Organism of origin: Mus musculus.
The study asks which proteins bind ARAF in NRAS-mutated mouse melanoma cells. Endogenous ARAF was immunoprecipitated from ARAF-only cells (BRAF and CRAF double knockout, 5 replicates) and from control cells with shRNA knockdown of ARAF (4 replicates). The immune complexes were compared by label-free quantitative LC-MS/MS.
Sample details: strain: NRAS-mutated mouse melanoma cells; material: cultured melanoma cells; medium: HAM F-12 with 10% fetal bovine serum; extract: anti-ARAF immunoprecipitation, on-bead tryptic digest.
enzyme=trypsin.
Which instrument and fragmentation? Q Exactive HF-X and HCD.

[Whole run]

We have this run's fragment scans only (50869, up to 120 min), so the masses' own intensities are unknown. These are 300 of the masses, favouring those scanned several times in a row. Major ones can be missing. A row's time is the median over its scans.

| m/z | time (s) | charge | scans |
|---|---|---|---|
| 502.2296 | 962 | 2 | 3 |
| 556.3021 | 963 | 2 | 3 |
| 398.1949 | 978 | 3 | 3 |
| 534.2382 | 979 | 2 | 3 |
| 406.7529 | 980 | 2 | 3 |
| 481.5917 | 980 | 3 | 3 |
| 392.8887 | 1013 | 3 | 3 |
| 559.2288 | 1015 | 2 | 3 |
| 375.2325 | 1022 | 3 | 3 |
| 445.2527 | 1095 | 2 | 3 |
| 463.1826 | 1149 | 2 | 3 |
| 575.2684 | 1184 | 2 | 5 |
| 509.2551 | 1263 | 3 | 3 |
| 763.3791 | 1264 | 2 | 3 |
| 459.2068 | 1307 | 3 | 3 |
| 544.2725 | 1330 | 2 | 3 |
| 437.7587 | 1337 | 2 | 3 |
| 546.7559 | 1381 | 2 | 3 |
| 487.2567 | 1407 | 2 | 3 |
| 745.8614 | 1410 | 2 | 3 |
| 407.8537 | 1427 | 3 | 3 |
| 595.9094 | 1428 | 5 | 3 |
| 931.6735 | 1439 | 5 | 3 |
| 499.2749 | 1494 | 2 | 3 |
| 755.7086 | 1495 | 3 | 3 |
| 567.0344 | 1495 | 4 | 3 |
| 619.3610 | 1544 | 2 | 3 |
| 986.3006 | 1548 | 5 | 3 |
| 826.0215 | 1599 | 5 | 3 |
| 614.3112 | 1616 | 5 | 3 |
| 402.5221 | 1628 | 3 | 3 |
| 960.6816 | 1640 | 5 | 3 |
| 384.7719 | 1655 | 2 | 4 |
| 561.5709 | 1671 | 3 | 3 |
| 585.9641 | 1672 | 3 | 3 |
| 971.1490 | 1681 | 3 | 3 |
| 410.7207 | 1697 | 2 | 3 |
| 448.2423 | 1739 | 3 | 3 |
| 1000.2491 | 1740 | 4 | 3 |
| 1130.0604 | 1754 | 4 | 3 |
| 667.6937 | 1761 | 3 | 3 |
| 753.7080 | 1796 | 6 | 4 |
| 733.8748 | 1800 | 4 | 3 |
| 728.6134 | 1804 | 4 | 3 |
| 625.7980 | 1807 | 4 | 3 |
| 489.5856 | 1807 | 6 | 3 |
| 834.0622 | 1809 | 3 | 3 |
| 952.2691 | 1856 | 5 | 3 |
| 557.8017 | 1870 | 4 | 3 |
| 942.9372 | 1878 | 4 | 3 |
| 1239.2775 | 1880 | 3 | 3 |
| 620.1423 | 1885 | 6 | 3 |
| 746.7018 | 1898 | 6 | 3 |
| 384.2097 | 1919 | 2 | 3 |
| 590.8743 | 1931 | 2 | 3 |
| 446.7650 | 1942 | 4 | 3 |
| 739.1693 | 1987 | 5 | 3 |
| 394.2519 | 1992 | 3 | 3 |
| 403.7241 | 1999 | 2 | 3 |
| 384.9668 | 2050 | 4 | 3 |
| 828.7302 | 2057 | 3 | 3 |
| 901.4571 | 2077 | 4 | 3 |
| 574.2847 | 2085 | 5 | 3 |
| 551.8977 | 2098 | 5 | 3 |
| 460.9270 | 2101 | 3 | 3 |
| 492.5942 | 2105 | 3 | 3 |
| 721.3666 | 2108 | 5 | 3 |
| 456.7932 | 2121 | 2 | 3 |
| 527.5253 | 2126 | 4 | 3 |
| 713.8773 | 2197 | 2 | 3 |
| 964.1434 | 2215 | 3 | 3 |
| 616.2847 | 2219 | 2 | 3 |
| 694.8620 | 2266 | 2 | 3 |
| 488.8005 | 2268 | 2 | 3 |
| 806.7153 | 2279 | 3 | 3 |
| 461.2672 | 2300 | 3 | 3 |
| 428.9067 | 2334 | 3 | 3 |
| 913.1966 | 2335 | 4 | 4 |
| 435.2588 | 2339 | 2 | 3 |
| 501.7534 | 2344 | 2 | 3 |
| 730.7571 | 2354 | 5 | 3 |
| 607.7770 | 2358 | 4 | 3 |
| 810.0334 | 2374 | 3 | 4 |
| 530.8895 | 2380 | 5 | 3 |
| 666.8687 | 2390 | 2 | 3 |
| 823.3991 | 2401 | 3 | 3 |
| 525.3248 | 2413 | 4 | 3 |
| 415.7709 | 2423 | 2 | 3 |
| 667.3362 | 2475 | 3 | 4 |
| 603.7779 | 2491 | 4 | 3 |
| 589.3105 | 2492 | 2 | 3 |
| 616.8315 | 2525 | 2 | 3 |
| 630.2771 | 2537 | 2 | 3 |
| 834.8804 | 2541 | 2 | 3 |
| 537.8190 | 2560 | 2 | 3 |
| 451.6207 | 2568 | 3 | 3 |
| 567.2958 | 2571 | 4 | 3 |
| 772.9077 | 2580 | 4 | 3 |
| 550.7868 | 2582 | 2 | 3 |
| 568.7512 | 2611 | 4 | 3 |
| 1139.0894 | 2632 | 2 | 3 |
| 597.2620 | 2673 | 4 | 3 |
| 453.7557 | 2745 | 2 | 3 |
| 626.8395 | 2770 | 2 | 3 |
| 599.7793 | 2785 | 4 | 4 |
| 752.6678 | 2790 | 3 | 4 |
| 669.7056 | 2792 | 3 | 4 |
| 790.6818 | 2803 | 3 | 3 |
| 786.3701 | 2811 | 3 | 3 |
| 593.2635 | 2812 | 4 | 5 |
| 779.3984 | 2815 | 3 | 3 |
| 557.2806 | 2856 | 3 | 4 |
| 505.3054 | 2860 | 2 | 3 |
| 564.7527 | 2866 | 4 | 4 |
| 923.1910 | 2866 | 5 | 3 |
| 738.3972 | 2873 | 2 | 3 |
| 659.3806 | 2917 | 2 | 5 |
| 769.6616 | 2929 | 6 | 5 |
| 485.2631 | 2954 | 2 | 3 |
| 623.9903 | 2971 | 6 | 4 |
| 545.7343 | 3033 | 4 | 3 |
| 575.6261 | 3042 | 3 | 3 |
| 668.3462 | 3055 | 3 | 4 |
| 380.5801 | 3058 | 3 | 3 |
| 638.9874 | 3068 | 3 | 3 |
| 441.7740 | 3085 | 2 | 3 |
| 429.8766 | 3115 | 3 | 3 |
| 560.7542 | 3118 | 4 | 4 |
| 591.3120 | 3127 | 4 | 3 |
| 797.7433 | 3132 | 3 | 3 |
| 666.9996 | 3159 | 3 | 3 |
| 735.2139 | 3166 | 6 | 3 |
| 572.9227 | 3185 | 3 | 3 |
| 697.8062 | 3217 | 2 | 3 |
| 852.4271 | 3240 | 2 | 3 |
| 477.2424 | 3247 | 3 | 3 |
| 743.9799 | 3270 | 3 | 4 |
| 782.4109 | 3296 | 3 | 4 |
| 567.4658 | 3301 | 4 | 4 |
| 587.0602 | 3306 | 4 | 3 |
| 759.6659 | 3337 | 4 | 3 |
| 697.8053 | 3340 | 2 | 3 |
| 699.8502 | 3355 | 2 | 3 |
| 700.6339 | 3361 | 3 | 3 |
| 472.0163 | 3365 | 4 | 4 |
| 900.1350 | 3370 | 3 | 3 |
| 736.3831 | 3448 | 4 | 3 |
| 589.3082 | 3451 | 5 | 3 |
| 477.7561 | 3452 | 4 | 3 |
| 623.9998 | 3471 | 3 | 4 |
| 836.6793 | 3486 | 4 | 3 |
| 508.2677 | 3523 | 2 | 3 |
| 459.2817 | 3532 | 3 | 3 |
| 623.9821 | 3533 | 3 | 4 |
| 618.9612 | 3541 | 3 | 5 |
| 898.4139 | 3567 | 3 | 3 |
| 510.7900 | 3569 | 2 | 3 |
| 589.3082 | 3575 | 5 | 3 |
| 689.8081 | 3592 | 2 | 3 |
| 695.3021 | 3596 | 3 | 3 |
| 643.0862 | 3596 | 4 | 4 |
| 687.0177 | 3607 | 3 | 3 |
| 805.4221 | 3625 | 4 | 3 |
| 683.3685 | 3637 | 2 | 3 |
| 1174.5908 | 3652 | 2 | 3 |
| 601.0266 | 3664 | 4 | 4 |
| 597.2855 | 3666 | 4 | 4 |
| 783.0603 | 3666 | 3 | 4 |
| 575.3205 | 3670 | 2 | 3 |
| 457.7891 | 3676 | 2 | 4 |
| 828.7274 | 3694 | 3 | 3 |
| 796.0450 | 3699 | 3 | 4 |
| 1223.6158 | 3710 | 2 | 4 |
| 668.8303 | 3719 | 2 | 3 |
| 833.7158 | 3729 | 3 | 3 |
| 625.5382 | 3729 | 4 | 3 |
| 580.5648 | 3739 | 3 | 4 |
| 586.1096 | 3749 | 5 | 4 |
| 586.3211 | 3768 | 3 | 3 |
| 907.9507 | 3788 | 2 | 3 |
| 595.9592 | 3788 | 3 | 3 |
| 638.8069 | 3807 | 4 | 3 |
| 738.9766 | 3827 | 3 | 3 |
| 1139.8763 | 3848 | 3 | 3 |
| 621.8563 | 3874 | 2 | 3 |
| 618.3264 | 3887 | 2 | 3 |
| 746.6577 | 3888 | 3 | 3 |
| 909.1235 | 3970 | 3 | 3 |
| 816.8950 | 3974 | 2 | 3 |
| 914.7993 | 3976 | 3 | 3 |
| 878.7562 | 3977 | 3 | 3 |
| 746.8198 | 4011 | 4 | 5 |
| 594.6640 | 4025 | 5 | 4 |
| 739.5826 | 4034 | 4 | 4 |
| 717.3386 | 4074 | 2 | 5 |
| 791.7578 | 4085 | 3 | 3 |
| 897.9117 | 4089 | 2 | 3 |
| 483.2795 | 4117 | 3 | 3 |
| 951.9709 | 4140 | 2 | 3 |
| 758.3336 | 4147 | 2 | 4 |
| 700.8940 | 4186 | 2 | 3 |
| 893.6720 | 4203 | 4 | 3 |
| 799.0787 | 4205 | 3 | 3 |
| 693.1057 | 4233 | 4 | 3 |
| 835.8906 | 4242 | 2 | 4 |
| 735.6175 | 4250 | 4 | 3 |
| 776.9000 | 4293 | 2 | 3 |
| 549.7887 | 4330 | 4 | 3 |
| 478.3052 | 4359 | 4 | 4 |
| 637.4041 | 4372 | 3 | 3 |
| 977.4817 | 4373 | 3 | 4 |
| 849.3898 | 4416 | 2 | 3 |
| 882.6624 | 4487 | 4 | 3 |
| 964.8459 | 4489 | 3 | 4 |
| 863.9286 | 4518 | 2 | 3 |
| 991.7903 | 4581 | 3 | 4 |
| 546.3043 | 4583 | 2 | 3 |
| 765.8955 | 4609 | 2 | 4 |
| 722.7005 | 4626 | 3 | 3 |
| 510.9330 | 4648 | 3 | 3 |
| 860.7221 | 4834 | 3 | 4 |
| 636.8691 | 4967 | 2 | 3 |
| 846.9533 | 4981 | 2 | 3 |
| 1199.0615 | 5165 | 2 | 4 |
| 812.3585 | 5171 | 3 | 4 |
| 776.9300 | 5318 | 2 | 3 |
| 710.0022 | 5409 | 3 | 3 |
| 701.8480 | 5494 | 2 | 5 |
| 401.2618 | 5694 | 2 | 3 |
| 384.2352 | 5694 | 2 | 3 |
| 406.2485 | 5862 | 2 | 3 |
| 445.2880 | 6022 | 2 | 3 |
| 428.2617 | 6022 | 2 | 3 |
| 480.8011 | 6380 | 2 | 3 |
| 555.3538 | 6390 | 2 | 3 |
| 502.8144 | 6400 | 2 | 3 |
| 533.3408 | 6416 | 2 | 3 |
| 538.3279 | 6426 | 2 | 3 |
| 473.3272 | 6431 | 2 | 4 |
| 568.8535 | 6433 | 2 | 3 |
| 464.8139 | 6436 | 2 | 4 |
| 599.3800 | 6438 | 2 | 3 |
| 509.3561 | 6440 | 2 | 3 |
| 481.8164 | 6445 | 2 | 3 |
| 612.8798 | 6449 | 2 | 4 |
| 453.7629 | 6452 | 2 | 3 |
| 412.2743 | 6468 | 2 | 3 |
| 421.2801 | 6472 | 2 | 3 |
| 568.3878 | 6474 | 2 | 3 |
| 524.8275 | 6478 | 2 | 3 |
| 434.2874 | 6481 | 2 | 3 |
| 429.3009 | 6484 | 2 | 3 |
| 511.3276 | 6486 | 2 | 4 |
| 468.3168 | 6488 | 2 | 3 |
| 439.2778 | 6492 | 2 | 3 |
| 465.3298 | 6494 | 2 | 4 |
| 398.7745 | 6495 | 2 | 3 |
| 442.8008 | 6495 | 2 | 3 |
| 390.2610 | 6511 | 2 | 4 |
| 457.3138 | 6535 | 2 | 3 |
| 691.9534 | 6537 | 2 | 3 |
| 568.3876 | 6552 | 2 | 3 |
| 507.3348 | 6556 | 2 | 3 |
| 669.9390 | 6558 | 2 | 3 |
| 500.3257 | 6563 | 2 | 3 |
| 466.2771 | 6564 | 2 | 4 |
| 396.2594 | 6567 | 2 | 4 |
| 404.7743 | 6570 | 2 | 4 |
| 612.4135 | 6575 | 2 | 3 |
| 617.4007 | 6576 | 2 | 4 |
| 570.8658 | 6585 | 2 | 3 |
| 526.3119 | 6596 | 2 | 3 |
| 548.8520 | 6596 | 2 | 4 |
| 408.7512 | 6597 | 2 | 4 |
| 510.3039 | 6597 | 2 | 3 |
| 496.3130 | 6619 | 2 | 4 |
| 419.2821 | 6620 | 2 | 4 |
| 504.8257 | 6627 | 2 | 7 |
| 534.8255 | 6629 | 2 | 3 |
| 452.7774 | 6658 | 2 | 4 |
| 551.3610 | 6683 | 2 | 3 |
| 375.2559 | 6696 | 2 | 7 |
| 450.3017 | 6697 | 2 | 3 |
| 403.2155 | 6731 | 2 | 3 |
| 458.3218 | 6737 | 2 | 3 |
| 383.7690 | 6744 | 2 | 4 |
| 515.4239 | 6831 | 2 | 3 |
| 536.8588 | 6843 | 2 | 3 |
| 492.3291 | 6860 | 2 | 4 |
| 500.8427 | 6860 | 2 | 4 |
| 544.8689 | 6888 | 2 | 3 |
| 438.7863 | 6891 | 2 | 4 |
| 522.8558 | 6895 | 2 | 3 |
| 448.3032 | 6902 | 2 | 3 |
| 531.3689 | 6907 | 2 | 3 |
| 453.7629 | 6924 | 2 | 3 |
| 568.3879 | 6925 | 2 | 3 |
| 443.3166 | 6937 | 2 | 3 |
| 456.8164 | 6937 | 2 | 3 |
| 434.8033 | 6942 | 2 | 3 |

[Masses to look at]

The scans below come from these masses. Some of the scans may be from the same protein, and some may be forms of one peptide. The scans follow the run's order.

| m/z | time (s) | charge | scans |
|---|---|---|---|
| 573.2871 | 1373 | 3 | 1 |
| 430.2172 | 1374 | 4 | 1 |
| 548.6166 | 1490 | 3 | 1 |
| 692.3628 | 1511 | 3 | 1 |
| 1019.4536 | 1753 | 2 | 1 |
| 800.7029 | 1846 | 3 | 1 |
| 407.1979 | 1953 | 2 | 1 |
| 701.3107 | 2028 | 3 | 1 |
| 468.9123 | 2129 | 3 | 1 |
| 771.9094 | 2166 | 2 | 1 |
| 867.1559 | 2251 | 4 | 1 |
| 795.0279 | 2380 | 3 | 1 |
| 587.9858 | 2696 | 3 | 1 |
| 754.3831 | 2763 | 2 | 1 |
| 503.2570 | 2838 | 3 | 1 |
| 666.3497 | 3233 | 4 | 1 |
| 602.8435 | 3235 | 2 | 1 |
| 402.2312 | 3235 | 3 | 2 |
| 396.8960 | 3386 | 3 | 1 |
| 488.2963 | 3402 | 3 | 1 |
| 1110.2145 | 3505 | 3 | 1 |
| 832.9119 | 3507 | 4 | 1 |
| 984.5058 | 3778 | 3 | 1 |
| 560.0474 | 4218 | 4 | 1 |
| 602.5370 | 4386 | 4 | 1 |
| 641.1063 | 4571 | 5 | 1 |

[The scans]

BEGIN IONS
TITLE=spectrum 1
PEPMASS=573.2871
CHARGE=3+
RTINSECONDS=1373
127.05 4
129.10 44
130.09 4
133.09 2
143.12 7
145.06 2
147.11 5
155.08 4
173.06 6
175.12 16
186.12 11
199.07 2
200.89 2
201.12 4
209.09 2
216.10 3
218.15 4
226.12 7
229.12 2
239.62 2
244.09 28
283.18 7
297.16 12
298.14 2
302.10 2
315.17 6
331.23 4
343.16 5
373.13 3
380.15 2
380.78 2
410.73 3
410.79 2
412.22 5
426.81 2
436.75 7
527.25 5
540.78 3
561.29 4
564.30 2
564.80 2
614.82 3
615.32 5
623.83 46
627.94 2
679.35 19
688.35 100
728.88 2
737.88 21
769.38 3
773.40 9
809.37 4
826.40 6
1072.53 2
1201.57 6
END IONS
Top candidate: GDAVETGSEVRAAGKDR
Confidence: strong
Source protein: A-kinase anchoring protein 17A (Akap17a, A0AAA9WW07)
Annotated peaks: 175.12: y1 | 436.75: y8 2+ | 623.83: y12 2+ | 688.35: y13 2+ | 737.88: y14 2+ | 773.40: y15 2+ | 173.06: b2 | 244.09: b3 | 343.16: b4 | 564.30: y11-H2O 2+ | 564.80: y11-NH3 2+ | 614.82: y12-H2O 2+ | 615.32: y12-NH3 2+ | 679.35: y13-H2O 2+ | 728.88: y14-H2O 2+ | 145.06: a2 | 216.10: a3 | 315.17: a4 | 186.12: internal-GK | 201.12: internal-VE-CO | 229.12: internal-VE

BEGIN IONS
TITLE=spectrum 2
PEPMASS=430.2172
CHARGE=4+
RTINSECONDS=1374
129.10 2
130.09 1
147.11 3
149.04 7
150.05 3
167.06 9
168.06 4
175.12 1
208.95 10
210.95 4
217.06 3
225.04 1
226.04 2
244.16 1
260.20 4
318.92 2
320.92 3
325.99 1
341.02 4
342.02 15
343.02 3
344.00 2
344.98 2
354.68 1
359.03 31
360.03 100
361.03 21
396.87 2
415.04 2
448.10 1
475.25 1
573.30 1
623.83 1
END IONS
Top candidate: GDAVETGSEVRAAGKDR
Confidence: weak
Source protein: A-kinase anchoring protein 17A (Akap17a, A0AAA9WW07), if the peptide is right
Annotated peaks: 175.12: y1 | 573.30: y11 2+ | 623.83: y12 2+

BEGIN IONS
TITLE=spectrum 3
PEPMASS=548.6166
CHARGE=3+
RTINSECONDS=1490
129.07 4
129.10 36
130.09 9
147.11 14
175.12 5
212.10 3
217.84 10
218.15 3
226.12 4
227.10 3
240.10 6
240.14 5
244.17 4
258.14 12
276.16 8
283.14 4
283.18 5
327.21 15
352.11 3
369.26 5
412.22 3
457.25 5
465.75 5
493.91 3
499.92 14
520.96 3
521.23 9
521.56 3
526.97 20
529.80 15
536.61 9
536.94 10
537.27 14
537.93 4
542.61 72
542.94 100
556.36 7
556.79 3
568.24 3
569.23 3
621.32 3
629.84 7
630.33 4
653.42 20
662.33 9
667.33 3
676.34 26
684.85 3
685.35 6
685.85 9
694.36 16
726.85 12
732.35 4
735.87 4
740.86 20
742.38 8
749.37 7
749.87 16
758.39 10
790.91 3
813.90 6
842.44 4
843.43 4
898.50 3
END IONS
Top candidate: QQEAELRRVEEEK
Confidence: very strong
Source protein: A-kinase anchoring protein 17A (Akap17a, A0AAA9WW07)
Annotated peaks: 147.11: y1 | 276.16: y2 | 529.80: y8 2+ | 629.84: y10 2+ | 694.36: y11 2+ | 758.39: y12 2+ | 684.85: b11 2+ | 749.37: b12 2+ | 129.10: y1-H2O | 130.09: y1-NH3 | 258.14: y2-H2O | 621.32: y10-NH3 2+ | 685.35: y11-H2O 2+ | 685.85: y11-NH3 2+ | 749.87: y12-NH3 2+ | 240.10: b2-NH3 | 568.24: b5-H2O | 676.34: b11-NH3 2+ | 740.86: b12-NH3 2+ | 542.61: precursor-H2O 3+ | 542.94: precursor-NH3 3+

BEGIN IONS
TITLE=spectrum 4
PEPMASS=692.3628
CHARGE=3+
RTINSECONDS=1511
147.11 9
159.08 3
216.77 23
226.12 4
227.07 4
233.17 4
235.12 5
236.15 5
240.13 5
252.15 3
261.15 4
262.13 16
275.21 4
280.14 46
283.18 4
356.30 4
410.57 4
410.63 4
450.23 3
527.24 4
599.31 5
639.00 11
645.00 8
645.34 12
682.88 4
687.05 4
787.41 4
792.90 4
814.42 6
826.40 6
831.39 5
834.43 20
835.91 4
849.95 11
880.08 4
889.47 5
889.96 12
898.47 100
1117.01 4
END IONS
Top candidate: AAHPAAIVAAGGGDRDREVGGK
Confidence: weak
Source protein: A-kinase anchoring protein 17A (Akap17a, A0AAA9WW07), if the peptide is right
Annotated peaks: 147.11: y1 | 261.15: y3 | 814.42: y17 2+ | 849.95: y18 2+ | 898.47: y19 2+ | 599.31: y19 3+ | 645.00: y20 3+ | 280.14: b3 | 889.47: y19-H2O 2+ | 889.96: y19-NH3 2+ | 262.13: b3-H2O | 252.15: a3 | 235.12: internal-HP | 240.13: internal-PAA

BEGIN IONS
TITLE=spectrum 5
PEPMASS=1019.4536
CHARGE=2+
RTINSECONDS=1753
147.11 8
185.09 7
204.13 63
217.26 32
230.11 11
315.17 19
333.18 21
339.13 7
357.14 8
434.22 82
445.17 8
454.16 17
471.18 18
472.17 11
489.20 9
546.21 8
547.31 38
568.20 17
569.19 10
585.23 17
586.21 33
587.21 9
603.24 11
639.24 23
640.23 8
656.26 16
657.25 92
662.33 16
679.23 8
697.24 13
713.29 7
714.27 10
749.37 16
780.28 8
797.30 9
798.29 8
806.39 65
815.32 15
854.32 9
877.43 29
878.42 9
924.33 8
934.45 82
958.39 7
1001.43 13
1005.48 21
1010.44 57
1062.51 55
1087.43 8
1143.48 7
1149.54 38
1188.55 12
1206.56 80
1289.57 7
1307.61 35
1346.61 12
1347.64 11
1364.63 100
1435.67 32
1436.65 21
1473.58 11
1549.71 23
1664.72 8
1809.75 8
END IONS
Top candidate: QTGSDNAGTGSGAGAGSDITEGK
Confidence: very strong
Source protein: A-kinase anchoring protein 17A (Akap17a, A0AAA9WW07)
Annotated peaks: 147.11: y1 | 204.13: y2 | 333.18: y3 | 434.22: y4 | 547.31: y5 | 662.33: y6 | 749.37: y7 | 806.39: y8 | 877.43: y9 | 934.45: y10 | 1005.48: y11 | 1062.51: y12 | 1149.54: y13 | 1206.56: y14 | 1307.61: y15 | 1364.63: y16 | 1435.67: y17 | 1549.71: y18 | 230.11: b2 | 489.20: b5 | 603.24: b6 | 315.17: y3-H2O | 1188.55: y14-H2O | 1346.61: y16-H2O | 357.14: b4-NH3 | 471.18: b5-H2O | 472.17: b5-NH3 | 585.23: b6-H2O | 586.21: b6-NH3 | 656.26: b7-H2O | 657.25: b7-NH3 | 713.29: b8-H2O | 714.27: b8-NH3 | 815.32: b9-NH3 | 958.39: b11-H2O | 1087.43: b13-NH3 | 1143.48: b14-H2O | 1473.58: b18-H2O | 1010.44: precursor-H2O 2+

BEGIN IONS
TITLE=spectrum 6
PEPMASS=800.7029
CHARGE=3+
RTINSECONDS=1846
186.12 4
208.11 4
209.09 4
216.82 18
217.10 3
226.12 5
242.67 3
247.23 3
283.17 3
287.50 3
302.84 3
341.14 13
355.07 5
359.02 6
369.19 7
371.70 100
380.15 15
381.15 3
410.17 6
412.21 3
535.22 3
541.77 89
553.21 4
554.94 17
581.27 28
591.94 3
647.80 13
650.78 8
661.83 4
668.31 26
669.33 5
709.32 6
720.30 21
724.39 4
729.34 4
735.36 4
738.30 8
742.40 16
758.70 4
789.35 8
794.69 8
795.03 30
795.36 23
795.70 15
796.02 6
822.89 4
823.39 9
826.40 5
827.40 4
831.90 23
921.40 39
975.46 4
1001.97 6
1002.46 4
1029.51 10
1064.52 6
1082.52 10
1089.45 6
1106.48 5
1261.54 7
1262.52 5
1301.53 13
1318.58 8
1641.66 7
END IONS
Top candidate: QPGDPGADPRDPDPGADPGDRAAR
Confidence: strong
Source protein: A-kinase anchoring protein 17A (Akap17a, A0AAA9WW07)
Annotated peaks: 742.40: y7 | 371.70: y7 2+ | 1082.52: y11 | 541.77: y11 2+ | 647.80: y13 2+ | 831.90: y16 2+ | 1001.97: y20 2+ | 226.12: b2 | 738.30: b8 | 1106.48: b11 | 1318.58: b13 | 724.39: y7-H2O | 1064.52: y11-H2O | 822.89: y16-H2O 2+ | 823.39: y16-NH3 2+ | 208.11: b2-H2O | 209.09: b2-NH3 | 380.15: b4-H2O | 535.22: b6-NH3 | 720.30: b8-H2O | 1089.45: b11-NH3 | 1301.53: b13-NH3 | 650.78: b13-H2O 2+ | 1641.66: b17-NH3 | 794.69: precursor-H2O 3+ | 795.03: precursor-NH3 3+ | 341.14: internal-DPGA | 369.19: internal-DPR | 581.27: internal-PRDPD

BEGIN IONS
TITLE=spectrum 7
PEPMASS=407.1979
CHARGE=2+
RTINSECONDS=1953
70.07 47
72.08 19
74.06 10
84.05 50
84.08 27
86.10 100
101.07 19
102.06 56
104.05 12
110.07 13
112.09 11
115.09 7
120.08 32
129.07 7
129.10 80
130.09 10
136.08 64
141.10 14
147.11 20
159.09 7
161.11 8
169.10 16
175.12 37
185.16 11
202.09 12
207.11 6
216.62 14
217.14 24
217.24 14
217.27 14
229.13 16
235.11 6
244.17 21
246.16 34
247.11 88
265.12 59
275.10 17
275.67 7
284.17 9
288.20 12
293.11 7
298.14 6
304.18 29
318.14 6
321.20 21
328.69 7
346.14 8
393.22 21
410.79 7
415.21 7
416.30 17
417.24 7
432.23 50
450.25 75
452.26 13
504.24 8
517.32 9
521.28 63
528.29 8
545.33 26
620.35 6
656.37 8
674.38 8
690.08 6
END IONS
Top candidate: EYAGFAR
Confidence: very strong
Source protein: A-kinase anchoring protein 17A (Akap17a, A0AAA9WW07)
Annotated peaks: 175.12: y1 | 246.16: y2 | 393.22: y3 | 450.25: y4 | 521.28: y5 | 293.11: b2 | 229.13: y2-NH3 | 432.23: y4-H2O | 275.10: b2-H2O | 346.14: b3-H2O | 102.06: a1 | 265.12: a2 | 84.05: imm. E-H2O | 112.09: imm. R-NH3 | 120.08: imm. F | 136.08: imm. Y

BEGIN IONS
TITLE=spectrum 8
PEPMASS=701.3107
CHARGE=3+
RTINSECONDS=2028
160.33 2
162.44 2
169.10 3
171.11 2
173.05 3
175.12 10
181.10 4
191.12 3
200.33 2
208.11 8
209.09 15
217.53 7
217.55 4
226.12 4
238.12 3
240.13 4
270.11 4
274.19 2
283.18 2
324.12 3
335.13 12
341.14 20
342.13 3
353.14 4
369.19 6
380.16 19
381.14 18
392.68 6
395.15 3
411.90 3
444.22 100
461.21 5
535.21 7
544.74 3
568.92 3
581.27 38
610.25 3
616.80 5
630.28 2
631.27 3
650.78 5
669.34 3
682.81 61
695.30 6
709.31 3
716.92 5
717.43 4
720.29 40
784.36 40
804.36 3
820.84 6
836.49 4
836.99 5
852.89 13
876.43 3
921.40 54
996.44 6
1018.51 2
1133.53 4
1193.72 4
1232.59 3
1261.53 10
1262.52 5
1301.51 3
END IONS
Against scan 6, the neutral mass is about 298.18 Da lighter. Shared peaks include scan 6's b2. Shifted by that mass, divided by the ion's charge: scan 6's y7 to 444.22 (y4 here), y11 to 784.36 (y8 here), y11 2+ to 392.68 (y8 2+ here), y16 2+ to 682.81 (y13 2+ here), y20 2+ to 852.89 (y17 2+ here).
Top candidate: QPGDPGADPRDPDPGADPGDR
Confidence: strong
Source protein: A-kinase anchoring protein 17A (Akap17a, A0AAA9WW07)
Annotated peaks: 175.12: y1 | 444.22: y4 | 630.28: y6 | 784.36: y8 | 392.68: y8 2+ | 996.44: y10 | 682.81: y13 2+ | 804.36: y16 2+ | 852.89: y17 2+ | 226.12: b2 | 208.11: b2-H2O | 209.09: b2-NH3 | 380.16: b4-H2O | 381.14: b4-NH3 | 535.21: b6-NH3 | 720.29: b8-H2O | 544.74: b11-H2O 2+ | 650.78: b13-H2O 2+ | 820.84: b17-H2O 2+ | 695.30: precursor-H2O 3+ | 173.05: internal-GD | 270.11: internal-PGD | 341.14: internal-DPGA | 369.19: internal-DPR | 581.27: internal-PRDPD

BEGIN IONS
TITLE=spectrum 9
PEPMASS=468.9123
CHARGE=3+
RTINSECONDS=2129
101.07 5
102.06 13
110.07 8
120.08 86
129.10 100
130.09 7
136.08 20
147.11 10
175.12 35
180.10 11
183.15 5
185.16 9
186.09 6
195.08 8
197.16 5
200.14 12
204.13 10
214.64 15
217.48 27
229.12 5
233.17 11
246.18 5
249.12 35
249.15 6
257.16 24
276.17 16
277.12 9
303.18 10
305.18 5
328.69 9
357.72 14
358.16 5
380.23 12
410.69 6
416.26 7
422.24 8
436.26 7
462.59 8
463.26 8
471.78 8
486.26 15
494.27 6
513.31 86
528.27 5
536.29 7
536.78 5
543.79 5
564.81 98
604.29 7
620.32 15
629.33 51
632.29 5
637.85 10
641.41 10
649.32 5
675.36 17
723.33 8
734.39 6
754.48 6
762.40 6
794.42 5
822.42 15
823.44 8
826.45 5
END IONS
Top candidate: FEGEVENRGLVR
Confidence: very strong
Source protein: A-kinase anchoring protein 17A (Akap17a, A0AAA9WW07)
Annotated peaks: 175.12: y1 | 357.72: y6 2+ | 422.24: y7 2+ | 471.78: y8 2+ | 536.29: y9 2+ | 564.81: y10 2+ | 629.33: y11 2+ | 277.12: b2 | 257.16: y2-NH3 | 826.45: y7-NH3 | 463.26: y8-NH3 2+ | 620.32: y11-H2O 2+ | 249.12: a2 | 358.16: internal-EVE | 102.06: imm. E | 120.08: imm. F
Probably mixed in: KEDLYLKPIQR (3+), giving 303.18: y2 | 416.26: y3 | 513.31: y4 | 641.41: y5 | 649.32: b5 | 762.40: b6

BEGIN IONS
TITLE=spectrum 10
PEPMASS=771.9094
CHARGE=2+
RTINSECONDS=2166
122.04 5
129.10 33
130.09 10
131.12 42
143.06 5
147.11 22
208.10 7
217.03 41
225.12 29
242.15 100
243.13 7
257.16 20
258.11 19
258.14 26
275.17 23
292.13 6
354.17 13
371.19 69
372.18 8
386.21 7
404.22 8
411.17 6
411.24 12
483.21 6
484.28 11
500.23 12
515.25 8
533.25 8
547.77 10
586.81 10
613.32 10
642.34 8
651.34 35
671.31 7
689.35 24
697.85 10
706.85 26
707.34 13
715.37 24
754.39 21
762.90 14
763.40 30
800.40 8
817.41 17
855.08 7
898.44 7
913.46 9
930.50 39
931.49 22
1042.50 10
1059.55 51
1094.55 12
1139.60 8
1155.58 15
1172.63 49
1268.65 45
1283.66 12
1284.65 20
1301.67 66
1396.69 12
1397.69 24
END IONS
Top candidate: LQELELQREEQK
Confidence: very strong
Source protein: A-kinase anchoring protein 17A (Akap17a, A0AAA9WW07)
Annotated peaks: 147.11: y1 | 275.17: y2 | 404.22: y3 | 533.25: y4 | 689.35: y5 | 817.41: y6 | 930.50: y7 | 1059.55: y8 | 1172.63: y9 | 586.81: y9 2+ | 1301.67: y10 | 651.34: y10 2+ | 715.37: y11 2+ | 242.15: b2 | 371.19: b3 | 484.28: b4 | 613.32: b5 | 1139.60: b9 | 1268.65: b10 | 1396.69: b11 | 129.10: y1-H2O | 130.09: y1-NH3 | 257.16: y2-H2O | 258.14: y2-NH3 | 386.21: y3-H2O | 515.25: y4-H2O | 800.40: y6-NH3 | 913.46: y7-NH3 | 1042.50: y8-NH3 | 1155.58: y9-NH3 | 1283.66: y10-H2O | 1284.65: y10-NH3 | 642.34: y10-H2O 2+ | 706.85: y11-NH3 2+ | 225.12: b2-NH3 | 354.17: b3-NH3 | 762.90: precursor-H2O 2+ | 763.40: precursor-NH3 2+ | 243.13: internal-EL | 258.11: internal-QE | 500.23: internal-QELE

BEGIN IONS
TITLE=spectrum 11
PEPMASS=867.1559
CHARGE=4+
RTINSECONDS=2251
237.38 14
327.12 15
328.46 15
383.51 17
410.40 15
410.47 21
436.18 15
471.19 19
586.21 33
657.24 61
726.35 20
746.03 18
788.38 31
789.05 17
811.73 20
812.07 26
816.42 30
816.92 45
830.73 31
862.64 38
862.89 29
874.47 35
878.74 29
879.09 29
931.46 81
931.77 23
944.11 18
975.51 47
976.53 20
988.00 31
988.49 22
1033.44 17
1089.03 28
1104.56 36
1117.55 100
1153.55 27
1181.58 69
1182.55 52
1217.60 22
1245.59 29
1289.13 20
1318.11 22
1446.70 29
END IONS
Top candidate: QTGSDNAGTGSGAGAGSDITEGKGDAVETGSEVRAAGK
Confidence: strong
Source protein: A-kinase anchoring protein 17A (Akap17a, A0AAA9WW07)
Annotated peaks: 874.47: y9 | 975.51: y10 | 1104.56: y11 | 1446.70: y15 | 816.42: y17 2+ | 931.46: y19 2+ | 988.00: y20 2+ | 1089.03: y22 2+ | 726.35: y22 3+ | 1117.55: y23 2+ | 1181.58: y25 2+ | 811.73: y26 3+ | 1245.59: y27 2+ | 830.73: y27 3+ | 1289.13: y28 2+ | 878.74: y29 3+ | 1033.44: b12 | 471.19: b5-H2O | 586.21: b6-NH3 | 657.24: b7-NH3 | 862.64: precursor-H2O 4+ | 862.89: precursor-NH3 4+ | 816.92: y17 2+ M+1

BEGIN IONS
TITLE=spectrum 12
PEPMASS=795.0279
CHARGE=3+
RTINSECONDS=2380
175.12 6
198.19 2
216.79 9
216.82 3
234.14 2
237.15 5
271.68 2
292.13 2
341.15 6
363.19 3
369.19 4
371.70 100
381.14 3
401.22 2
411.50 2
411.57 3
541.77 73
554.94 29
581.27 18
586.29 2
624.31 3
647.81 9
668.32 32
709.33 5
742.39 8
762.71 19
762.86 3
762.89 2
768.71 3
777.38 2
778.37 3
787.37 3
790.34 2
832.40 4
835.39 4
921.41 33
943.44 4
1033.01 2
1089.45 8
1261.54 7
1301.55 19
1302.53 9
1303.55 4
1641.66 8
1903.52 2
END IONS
Against scan 6, this peptide measures about 17.03 Da lighter. The peaks in common include that scan's y7, y7 2+, y11 2+ and y13 2+. Shifted by that mass: scan 6's b11 to 1089.45, b13 to 1301.55.
Top candidate: [Gln->pyro-Glu]-QPGDPGADPRDPDPGADPGDRAAR
Confidence: strong
Source protein: A-kinase anchoring protein 17A (Akap17a, A0AAA9WW07)
Annotated peaks: 175.12: y1 | 237.15: y4 2+ | 742.39: y7 | 371.70: y7 2+ | 541.77: y11 2+ | 647.81: y13 2+ | 381.14: b4 | 1089.45: b11 | 1301.55: b13 | 363.19: y7-NH3 2+ | 341.15: internal-DPGA | 369.19: internal-DPR | 581.27: internal-PRDPD

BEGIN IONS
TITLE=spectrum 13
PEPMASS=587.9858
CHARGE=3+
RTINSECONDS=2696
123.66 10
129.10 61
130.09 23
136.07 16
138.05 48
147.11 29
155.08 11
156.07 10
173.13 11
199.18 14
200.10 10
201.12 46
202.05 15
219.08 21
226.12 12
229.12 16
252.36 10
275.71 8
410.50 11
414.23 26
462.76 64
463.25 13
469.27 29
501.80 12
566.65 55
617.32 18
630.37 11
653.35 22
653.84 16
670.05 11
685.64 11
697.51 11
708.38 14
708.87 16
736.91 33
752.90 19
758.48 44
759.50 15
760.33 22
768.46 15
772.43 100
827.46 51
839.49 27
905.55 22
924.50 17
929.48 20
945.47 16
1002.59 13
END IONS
Top candidate: AM[Oxidation]AGARDAPFSALRIAK
Confidence: strong
Source protein: A-kinase anchoring protein 17A (Akap17a, A0AAA9WW07)
Annotated peaks: 147.11: y1 | 758.48: y7 | 905.55: y8 | 1002.59: y9 | 501.80: y9 2+ | 736.91: y14 2+ | 772.43: y15 2+ | 219.08: b2 | 760.33: b8 | 129.10: y1-H2O | 130.09: y1-NH3 | 201.12: y2-NH3 | 155.08: b2-CH4SO | 226.12: b3-CH4SO | 566.65: precursor-CH4SO 3+ | 200.10: internal-AGA

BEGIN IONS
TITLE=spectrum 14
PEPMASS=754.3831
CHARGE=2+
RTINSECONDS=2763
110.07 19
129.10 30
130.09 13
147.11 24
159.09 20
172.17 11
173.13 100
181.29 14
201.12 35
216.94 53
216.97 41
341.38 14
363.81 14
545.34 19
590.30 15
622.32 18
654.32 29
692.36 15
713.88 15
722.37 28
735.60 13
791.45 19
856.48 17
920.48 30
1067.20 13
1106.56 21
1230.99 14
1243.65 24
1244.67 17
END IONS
Top candidate: SISNWEVM[Oxidation]ERLK
Confidence: very strong
Source protein: A-kinase anchoring protein 17A (Akap17a, A0AAA9WW07)
Annotated peaks: 147.11: y1 | 545.34: y4 | 791.45: y6 | 920.48: y7 | 1106.56: y8 | 654.32: y10 2+ | 201.12: b2 | 129.10: y1-H2O | 130.09: y1-NH3 | 1243.65: y10-CH4SO | 622.32: y10-CH4SO 2+ | 173.13: a2 | 159.09: imm. W

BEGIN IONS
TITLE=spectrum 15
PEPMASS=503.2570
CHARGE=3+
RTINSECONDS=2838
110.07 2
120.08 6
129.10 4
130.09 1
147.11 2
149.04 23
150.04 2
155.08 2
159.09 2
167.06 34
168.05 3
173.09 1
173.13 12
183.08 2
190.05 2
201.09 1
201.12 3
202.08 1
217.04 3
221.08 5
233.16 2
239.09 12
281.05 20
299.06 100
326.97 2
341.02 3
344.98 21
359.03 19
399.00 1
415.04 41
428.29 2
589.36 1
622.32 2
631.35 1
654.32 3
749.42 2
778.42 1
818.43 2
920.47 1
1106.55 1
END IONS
Same neutral mass as scan 14, at another charge. Shared peaks include scan 14's b2, y1, y7, y8 and y10 2+.
Top candidate: SISNWEVM[Oxidation]ERLK
Confidence: strong
Source protein: A-kinase anchoring protein 17A (Akap17a, A0AAA9WW07)
Annotated peaks: 147.11: y1 | 920.47: y7 | 1106.55: y8 | 654.32: y10 2+ | 201.12: b2 | 129.10: y1-H2O | 130.09: y1-NH3 | 622.32: y10-CH4SO 2+ | 173.13: a2 | 159.09: imm. W

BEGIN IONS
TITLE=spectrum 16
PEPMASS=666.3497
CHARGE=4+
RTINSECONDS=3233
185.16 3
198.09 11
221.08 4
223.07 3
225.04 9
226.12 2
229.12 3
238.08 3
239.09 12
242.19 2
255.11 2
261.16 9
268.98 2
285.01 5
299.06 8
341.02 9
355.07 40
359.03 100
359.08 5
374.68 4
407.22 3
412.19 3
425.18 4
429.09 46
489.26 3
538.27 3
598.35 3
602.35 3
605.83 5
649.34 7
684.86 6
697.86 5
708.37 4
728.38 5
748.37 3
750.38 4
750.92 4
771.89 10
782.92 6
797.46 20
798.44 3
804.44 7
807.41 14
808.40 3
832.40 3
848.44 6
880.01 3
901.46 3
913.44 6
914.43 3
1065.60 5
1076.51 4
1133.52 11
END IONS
Top candidate: LAPTSAPGPASVASSASGPERPSEAVLR
Confidence: weak
Source protein: A-kinase anchoring protein 17A (Akap17a, A0AAA9WW07), if the peptide is right
Annotated peaks: 605.83: y11 2+ | 649.34: y12 2+ | 684.86: y13 2+ | 728.38: y14 2+ | 771.89: y15 2+ | 807.41: y16 2+ | 848.44: y17-NH3 2+

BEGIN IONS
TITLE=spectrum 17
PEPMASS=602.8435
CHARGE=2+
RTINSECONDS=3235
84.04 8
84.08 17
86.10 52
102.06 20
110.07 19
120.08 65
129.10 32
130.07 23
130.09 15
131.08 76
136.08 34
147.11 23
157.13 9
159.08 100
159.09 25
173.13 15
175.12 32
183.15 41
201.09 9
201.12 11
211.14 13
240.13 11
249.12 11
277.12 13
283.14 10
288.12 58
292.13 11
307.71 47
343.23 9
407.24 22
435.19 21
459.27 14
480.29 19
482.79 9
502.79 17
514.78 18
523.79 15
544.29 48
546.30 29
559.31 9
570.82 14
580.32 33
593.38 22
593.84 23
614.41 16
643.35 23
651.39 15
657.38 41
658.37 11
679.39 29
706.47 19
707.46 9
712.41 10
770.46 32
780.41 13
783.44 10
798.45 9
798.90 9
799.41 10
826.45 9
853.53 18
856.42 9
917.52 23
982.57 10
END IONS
Top candidate: LSGFADALRVR
Confidence: strong
Source protein: A-kinase anchoring protein 17A (Akap17a, A0AAA9WW07)
Annotated peaks: 175.12: y1 | 614.41: y5 | 307.71: y5 2+ | 502.79: y9 2+ | 546.30: y10 2+ | 201.12: b2 | 712.41: y6-NH3 | 783.44: y7-NH3 | 240.13: b3-H2O | 173.13: a2 | 593.84: precursor-H2O 2+ | 292.13: internal-SGF | 86.10: imm. L/I | 120.08: imm. F

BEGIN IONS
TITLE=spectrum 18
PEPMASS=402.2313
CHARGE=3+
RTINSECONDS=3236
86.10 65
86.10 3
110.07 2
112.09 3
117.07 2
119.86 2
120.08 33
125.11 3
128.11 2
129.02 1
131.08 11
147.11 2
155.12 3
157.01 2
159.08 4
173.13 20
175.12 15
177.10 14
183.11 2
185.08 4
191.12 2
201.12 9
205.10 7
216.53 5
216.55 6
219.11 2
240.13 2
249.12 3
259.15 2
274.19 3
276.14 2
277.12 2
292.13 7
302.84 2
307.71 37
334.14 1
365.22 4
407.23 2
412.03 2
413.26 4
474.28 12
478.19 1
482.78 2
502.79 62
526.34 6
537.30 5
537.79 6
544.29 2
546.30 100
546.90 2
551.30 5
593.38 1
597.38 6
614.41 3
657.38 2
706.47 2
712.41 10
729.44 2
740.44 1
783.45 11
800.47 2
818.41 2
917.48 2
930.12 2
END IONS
The same neutral mass as scan 17, at another charge and at about the same time. Recurring here: scan 17's b2, y1, y5, y5 2+, y9 2+ and y10 2+.
Top candidate: LSGFADALRVR
Confidence: very strong
Source protein: A-kinase anchoring protein 17A (Akap17a, A0AAA9WW07)
Annotated peaks: 175.12: y1 | 274.19: y2 | 614.41: y5 | 307.71: y5 2+ | 729.44: y6 | 365.22: y6 2+ | 800.47: y7 | 474.28: y8 2+ | 502.79: y9 2+ | 546.30: y10 2+ | 201.12: b2 | 413.26: y3-NH3 | 526.34: y4-NH3 | 597.38: y5-NH3 | 712.41: y6-NH3 | 783.45: y7-NH3 | 537.30: y10-H2O 2+ | 537.79: y10-NH3 2+ | 183.11: b2-H2O | 240.13: b3-H2O | 173.13: a2 | 177.10: internal-GF-CO | 191.12: internal-FA-CO | 205.10: internal-GF | 219.11: internal-FA | 276.14: internal-GFA | 292.13: internal-SGF | 334.14: internal-FAD | 86.10: imm. L/I | 112.09: imm. R-NH3 | 120.08: imm. F

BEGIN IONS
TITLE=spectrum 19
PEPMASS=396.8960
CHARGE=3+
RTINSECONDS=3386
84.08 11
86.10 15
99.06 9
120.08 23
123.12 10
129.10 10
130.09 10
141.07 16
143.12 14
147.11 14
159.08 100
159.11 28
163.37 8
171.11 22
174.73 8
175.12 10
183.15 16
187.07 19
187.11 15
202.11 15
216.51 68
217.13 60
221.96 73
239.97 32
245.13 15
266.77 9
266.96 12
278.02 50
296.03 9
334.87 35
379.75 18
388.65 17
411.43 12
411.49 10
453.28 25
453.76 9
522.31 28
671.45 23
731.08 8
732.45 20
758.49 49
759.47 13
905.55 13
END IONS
Relative to scan 13, this peptide measures about 573.27 Da lighter. The peaks in common include scan 13's y1, y7 and y8.
Top candidate: DAPFSALRIAK
Confidence: very strong
Source protein: A-kinase anchoring protein 17A (Akap17a, A0AAA9WW07)
Annotated peaks: 147.11: y1 | 671.45: y6 | 758.49: y7 | 379.75: y7 2+ | 905.55: y8 | 453.28: y8 2+ | 334.87: y9 3+ | 187.07: b2 | 129.10: y1-H2O | 130.09: y1-NH3 | 159.08: a2 | 84.08: imm. K-NH3 | 86.10: imm. L/I | 120.08: imm. F

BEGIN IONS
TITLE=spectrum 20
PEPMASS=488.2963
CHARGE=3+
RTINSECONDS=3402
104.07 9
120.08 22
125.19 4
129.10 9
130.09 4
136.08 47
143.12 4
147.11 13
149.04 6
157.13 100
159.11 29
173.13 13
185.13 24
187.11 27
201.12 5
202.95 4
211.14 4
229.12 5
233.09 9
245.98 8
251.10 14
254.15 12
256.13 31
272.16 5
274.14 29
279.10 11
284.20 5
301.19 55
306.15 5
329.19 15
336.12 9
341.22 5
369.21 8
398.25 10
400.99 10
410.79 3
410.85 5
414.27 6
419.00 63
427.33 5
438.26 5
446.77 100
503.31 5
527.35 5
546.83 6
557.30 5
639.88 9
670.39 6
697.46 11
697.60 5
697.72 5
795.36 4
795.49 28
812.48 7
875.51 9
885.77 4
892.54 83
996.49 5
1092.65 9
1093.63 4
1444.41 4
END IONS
Top candidate: AISVSLPPLRQPGK
Confidence: very strong
Source protein: A-kinase anchoring protein 17A (Akap17a, A0AAA9WW07)
Annotated peaks: 147.11: y1 | 301.19: y3 | 795.49: y7 | 398.25: y7 2+ | 892.54: y8 | 446.77: y8 2+ | 503.31: y9 2+ | 1092.65: y10 | 546.83: y10 2+ | 639.88: y12 2+ | 185.13: b2 | 272.16: b3 | 129.10: y1-H2O | 130.09: y1-NH3 | 187.11: y2-NH3 | 875.51: y8-NH3 | 438.26: y8-NH3 2+ | 254.15: b3-H2O | 157.13: a2 | 173.13: internal-IS-CO | 201.12: internal-IS | 211.14: internal-LP | 256.13: internal-SVS-H2O | 274.14: internal-SVS

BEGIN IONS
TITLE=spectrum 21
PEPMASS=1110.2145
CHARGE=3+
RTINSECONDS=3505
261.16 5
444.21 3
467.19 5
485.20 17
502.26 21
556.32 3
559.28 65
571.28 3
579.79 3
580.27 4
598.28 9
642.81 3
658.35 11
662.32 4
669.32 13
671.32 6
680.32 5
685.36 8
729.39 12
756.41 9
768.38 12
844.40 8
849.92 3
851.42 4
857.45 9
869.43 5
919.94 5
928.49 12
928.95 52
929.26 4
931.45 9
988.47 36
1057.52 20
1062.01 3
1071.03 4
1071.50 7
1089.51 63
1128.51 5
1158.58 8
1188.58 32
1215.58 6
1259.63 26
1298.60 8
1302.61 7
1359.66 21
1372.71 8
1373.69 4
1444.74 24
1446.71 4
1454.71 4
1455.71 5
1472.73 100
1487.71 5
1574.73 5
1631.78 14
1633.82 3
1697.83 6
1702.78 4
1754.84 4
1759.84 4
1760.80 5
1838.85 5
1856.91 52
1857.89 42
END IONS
Top candidate: GRVTAAEATAETGSGLPGAGSDLAVTGSDAVGPGSGGK
Confidence: very strong
Source protein: A-kinase anchoring protein 17A (Akap17a, A0AAA9WW07)
Annotated peaks: 261.16: y3 | 502.26: y6 | 559.28: y7 | 658.35: y8 | 729.39: y9 | 844.40: y10 | 931.45: y11 | 988.47: y12 | 1089.51: y13 | 1188.58: y14 | 1259.63: y15 | 1372.71: y16 | 1487.71: y17 | 1631.78: y19 | 1759.84: y21 | 1856.91: y22 | 928.95: y22 2+ | 556.32: b6 | 685.36: b7 | 756.41: b8 | 857.45: b9 | 928.49: b10 | 1057.52: b11 | 1158.58: b12 | 579.79: b12 2+ | 1215.58: b13 | 1302.61: b14 | 1359.66: b15 | 680.32: b15 2+ | 1472.73: b16 | 1697.83: b19 | 1754.84: b20 | 1071.03: b24 2+ | 1071.50: y13-H2O | 919.94: y22-H2O 2+ | 571.28: b12-NH3 2+ | 642.81: b14-H2O 2+ | 671.32: b15-H2O 2+ | 1454.71: b16-H2O | 1455.71: b16-NH3 | 869.43: b20-NH3 2+ | 1062.01: b24-H2O 2+ | 1444.74: a16 | 485.20: internal-PGAGSD

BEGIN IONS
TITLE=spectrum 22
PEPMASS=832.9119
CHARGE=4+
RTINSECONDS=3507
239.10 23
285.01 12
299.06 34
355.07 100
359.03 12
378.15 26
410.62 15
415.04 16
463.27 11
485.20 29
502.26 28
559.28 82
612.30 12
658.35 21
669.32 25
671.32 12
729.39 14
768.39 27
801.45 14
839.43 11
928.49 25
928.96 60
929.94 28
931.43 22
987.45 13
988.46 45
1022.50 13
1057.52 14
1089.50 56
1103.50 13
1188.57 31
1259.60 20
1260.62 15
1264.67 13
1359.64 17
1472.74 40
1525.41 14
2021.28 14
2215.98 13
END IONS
The same neutral mass as scan 21, at another charge and at about the same time. The peaks in common include scan 21's y8, y9, y11, y12, y13, y14, y15 and y22 2+.
Top candidate: GRVTAAEATAETGSGLPGAGSDLAVTGSDAVGPGSGGK
Confidence: strong
Source protein: A-kinase anchoring protein 17A (Akap17a, A0AAA9WW07)
Annotated peaks: 502.26: y6 | 559.28: y7 | 658.35: y8 | 729.39: y9 | 931.43: y11 | 988.46: y12 | 1089.50: y13 | 1188.57: y14 | 1259.60: y15 | 928.96: y22 2+ | 928.49: b10 | 1057.52: b11 | 1359.64: b15 | 1472.74: b16 | 839.43: b9-H2O | 671.32: b15-H2O 2+ | 485.20: internal-PGAGSD

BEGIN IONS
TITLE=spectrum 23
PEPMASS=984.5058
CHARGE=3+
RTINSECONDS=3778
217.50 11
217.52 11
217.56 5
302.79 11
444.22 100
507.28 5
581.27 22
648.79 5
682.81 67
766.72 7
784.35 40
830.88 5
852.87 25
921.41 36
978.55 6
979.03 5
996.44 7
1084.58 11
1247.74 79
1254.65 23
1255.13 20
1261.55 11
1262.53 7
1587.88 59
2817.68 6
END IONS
Compared with scan 8, the neutral mass is about 849.59 Da heavier. The peaks in common include that scan's y4, y8, y10, y13 2+ and y17 2+.
Top candidate: LVALLLARQPGDPGADPRDPDPGADPGDR
Confidence: weak
Source protein: A-kinase anchoring protein 17A (Akap17a, A0AAA9WW07), if the peptide is right
Annotated peaks: 444.22: y4 | 784.35: y8 | 996.44: y10 | 682.81: y13 2+ | 852.87: y17 2+ | 1247.74: b12 | 1587.88: b16 | 978.55: b19 2+ | 1084.58: b21 2+ | 1254.65: b25 2+ | 581.27: internal-PRDPD

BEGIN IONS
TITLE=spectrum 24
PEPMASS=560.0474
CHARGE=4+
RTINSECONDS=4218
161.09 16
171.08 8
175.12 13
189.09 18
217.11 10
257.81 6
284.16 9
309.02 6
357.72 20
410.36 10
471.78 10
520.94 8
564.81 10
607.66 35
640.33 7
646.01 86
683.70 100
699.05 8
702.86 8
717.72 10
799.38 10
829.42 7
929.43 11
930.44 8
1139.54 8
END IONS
Relative to scan 9, the neutral mass is about 832.45 Da heavier. Recurring here: that scan's y1, y6 2+, y8 2+ and y10 2+.
Top candidate: STLDFIRFEGEVENRGLVR
Confidence: very strong
Source protein: A-kinase anchoring protein 17A (Akap17a, A0AAA9WW07)
Annotated peaks: 175.12: y1 | 357.72: y6 2+ | 471.78: y8 2+ | 564.81: y10 2+ | 702.86: y12 2+ | 520.94: y13 3+ | 607.66: y15 3+ | 646.01: y16 3+ | 683.70: y17 3+ | 189.09: b2 | 171.08: b2-H2O | 284.16: b3-H2O | 161.09: a2

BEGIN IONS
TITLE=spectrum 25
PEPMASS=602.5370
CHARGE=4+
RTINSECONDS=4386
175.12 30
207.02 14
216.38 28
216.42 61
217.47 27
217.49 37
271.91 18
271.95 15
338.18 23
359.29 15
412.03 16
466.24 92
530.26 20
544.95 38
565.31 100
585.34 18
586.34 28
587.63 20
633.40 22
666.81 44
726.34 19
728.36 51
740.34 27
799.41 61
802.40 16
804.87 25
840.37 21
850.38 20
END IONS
Top candidate: SFHTFSFGGHLNFEAYVQYR
Confidence: strong
Source protein: A-kinase anchoring protein 17A (Akap17a, A0AAA9WW07)
Annotated peaks: 175.12: y1 | 338.18: y2 | 466.24: y3 | 565.31: y4 | 728.36: y5 | 799.41: y6 | 666.81: b12 2+ | 740.34: b13 2+ | 804.87: b14 2+ | 840.37: b15 2+

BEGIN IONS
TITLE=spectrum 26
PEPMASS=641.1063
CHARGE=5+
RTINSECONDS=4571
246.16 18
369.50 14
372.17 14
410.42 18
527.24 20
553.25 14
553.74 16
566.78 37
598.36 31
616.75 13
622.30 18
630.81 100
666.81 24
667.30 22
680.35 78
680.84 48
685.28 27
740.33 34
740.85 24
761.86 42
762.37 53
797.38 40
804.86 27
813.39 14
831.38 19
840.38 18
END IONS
Compared with scan 25, this peptide measures about 794.38 Da heavier. Recurring here: that scan's b12 2+, b13 2+, b14 2+ and b15 2+.
Top candidate: SFHTFSFGGHLNFEAYVQYREYAGFAR
Confidence: strong
Source protein: A-kinase anchoring protein 17A (Akap17a, A0AAA9WW07)
Annotated peaks: 246.16: y2 | 813.39: y7 | 566.78: y9 2+ | 630.81: y10 2+ | 680.35: y11 2+ | 761.86: y12 2+ | 797.38: y13 2+ | 372.17: b3 | 553.25: b10 2+ | 666.81: b12 2+ | 740.33: b13 2+ | 804.86: b14 2+ | 840.38: b15 2+ | 622.30: y10-NH3 2+ | 831.38: b15-H2O 2+ | 762.37: y12 2+ M+1

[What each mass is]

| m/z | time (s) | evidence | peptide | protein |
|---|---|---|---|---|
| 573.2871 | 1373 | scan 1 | GDAVETGSEVRAAGKDR | Akap17a |
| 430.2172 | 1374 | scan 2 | GDAVETGSEVRAAGKDR (uncertain) | Akap17a, if the peptide is right |
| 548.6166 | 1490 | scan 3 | QQEAELRRVEEEK | Akap17a |
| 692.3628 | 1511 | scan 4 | AAHPAAIVAAGGGDRDREVGGK (uncertain) | Akap17a, if the peptide is right |
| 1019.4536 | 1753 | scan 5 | QTGSDNAGTGSGAGAGSDITEGK | Akap17a |
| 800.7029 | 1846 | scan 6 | QPGDPGADPRDPDPGADPGDRAAR | Akap17a |
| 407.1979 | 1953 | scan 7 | EYAGFAR | Akap17a |
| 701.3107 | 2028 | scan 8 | QPGDPGADPRDPDPGADPGDR | Akap17a |
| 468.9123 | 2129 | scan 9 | FEGEVENRGLVR | Akap17a |
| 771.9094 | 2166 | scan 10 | LQELELQREEQK | Akap17a |
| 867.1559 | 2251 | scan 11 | QTGSDNAGTGSGAGAGSDITEGKGDAVETGSEVRAAGK | Akap17a |
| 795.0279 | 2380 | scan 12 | [Gln->pyro-Glu]-QPGDPGADPRDPDPGADPGDRAAR | Akap17a |
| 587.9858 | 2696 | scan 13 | AM[Oxidation]AGARDAPFSALRIAK | Akap17a |
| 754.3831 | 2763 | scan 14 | SISNWEVM[Oxidation]ERLK | Akap17a |
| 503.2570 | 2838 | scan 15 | SISNWEVM[Oxidation]ERLK | Akap17a |
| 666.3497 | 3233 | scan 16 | LAPTSAPGPASVASSASGPERPSEAVLR (uncertain) | Akap17a, if the peptide is right |
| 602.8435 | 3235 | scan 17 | LSGFADALRVR | Akap17a |
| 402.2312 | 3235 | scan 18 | LSGFADALRVR | Akap17a |
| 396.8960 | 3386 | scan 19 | DAPFSALRIAK | Akap17a |
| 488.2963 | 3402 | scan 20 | AISVSLPPLRQPGK | Akap17a |
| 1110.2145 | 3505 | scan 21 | GRVTAAEATAETGSGLPGAGSDLAVTGSDAVGPGSGGK | Akap17a |
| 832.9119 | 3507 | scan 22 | GRVTAAEATAETGSGLPGAGSDLAVTGSDAVGPGSGGK | Akap17a |
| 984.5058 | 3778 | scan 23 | LVALLLARQPGDPGADPRDPDPGADPGDR (uncertain) | Akap17a, if the peptide is right |
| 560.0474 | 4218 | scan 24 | STLDFIRFEGEVENRGLVR | Akap17a |
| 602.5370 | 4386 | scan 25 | SFHTFSFGGHLNFEAYVQYR | Akap17a |
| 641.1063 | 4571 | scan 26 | SFHTFSFGGHLNFEAYVQYREYAGFAR | Akap17a |

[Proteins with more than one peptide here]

- Scans 1, 3, 5, 6, 7, 8, 9, 10, 11, 12, 13, 14, 15, 17, 18, 19, 20, 21, 22, 24, 25 and 26: 18 peptides of A-kinase anchoring protein 17A (Akap17a, A0AAA9WW07). These scans cover residues 31-92, 105-115, 259-285, 334-345, 465-477, 502-525 and 543-620 of its 717 residues. Scans 2, 4, 16 and 23 may belong here too.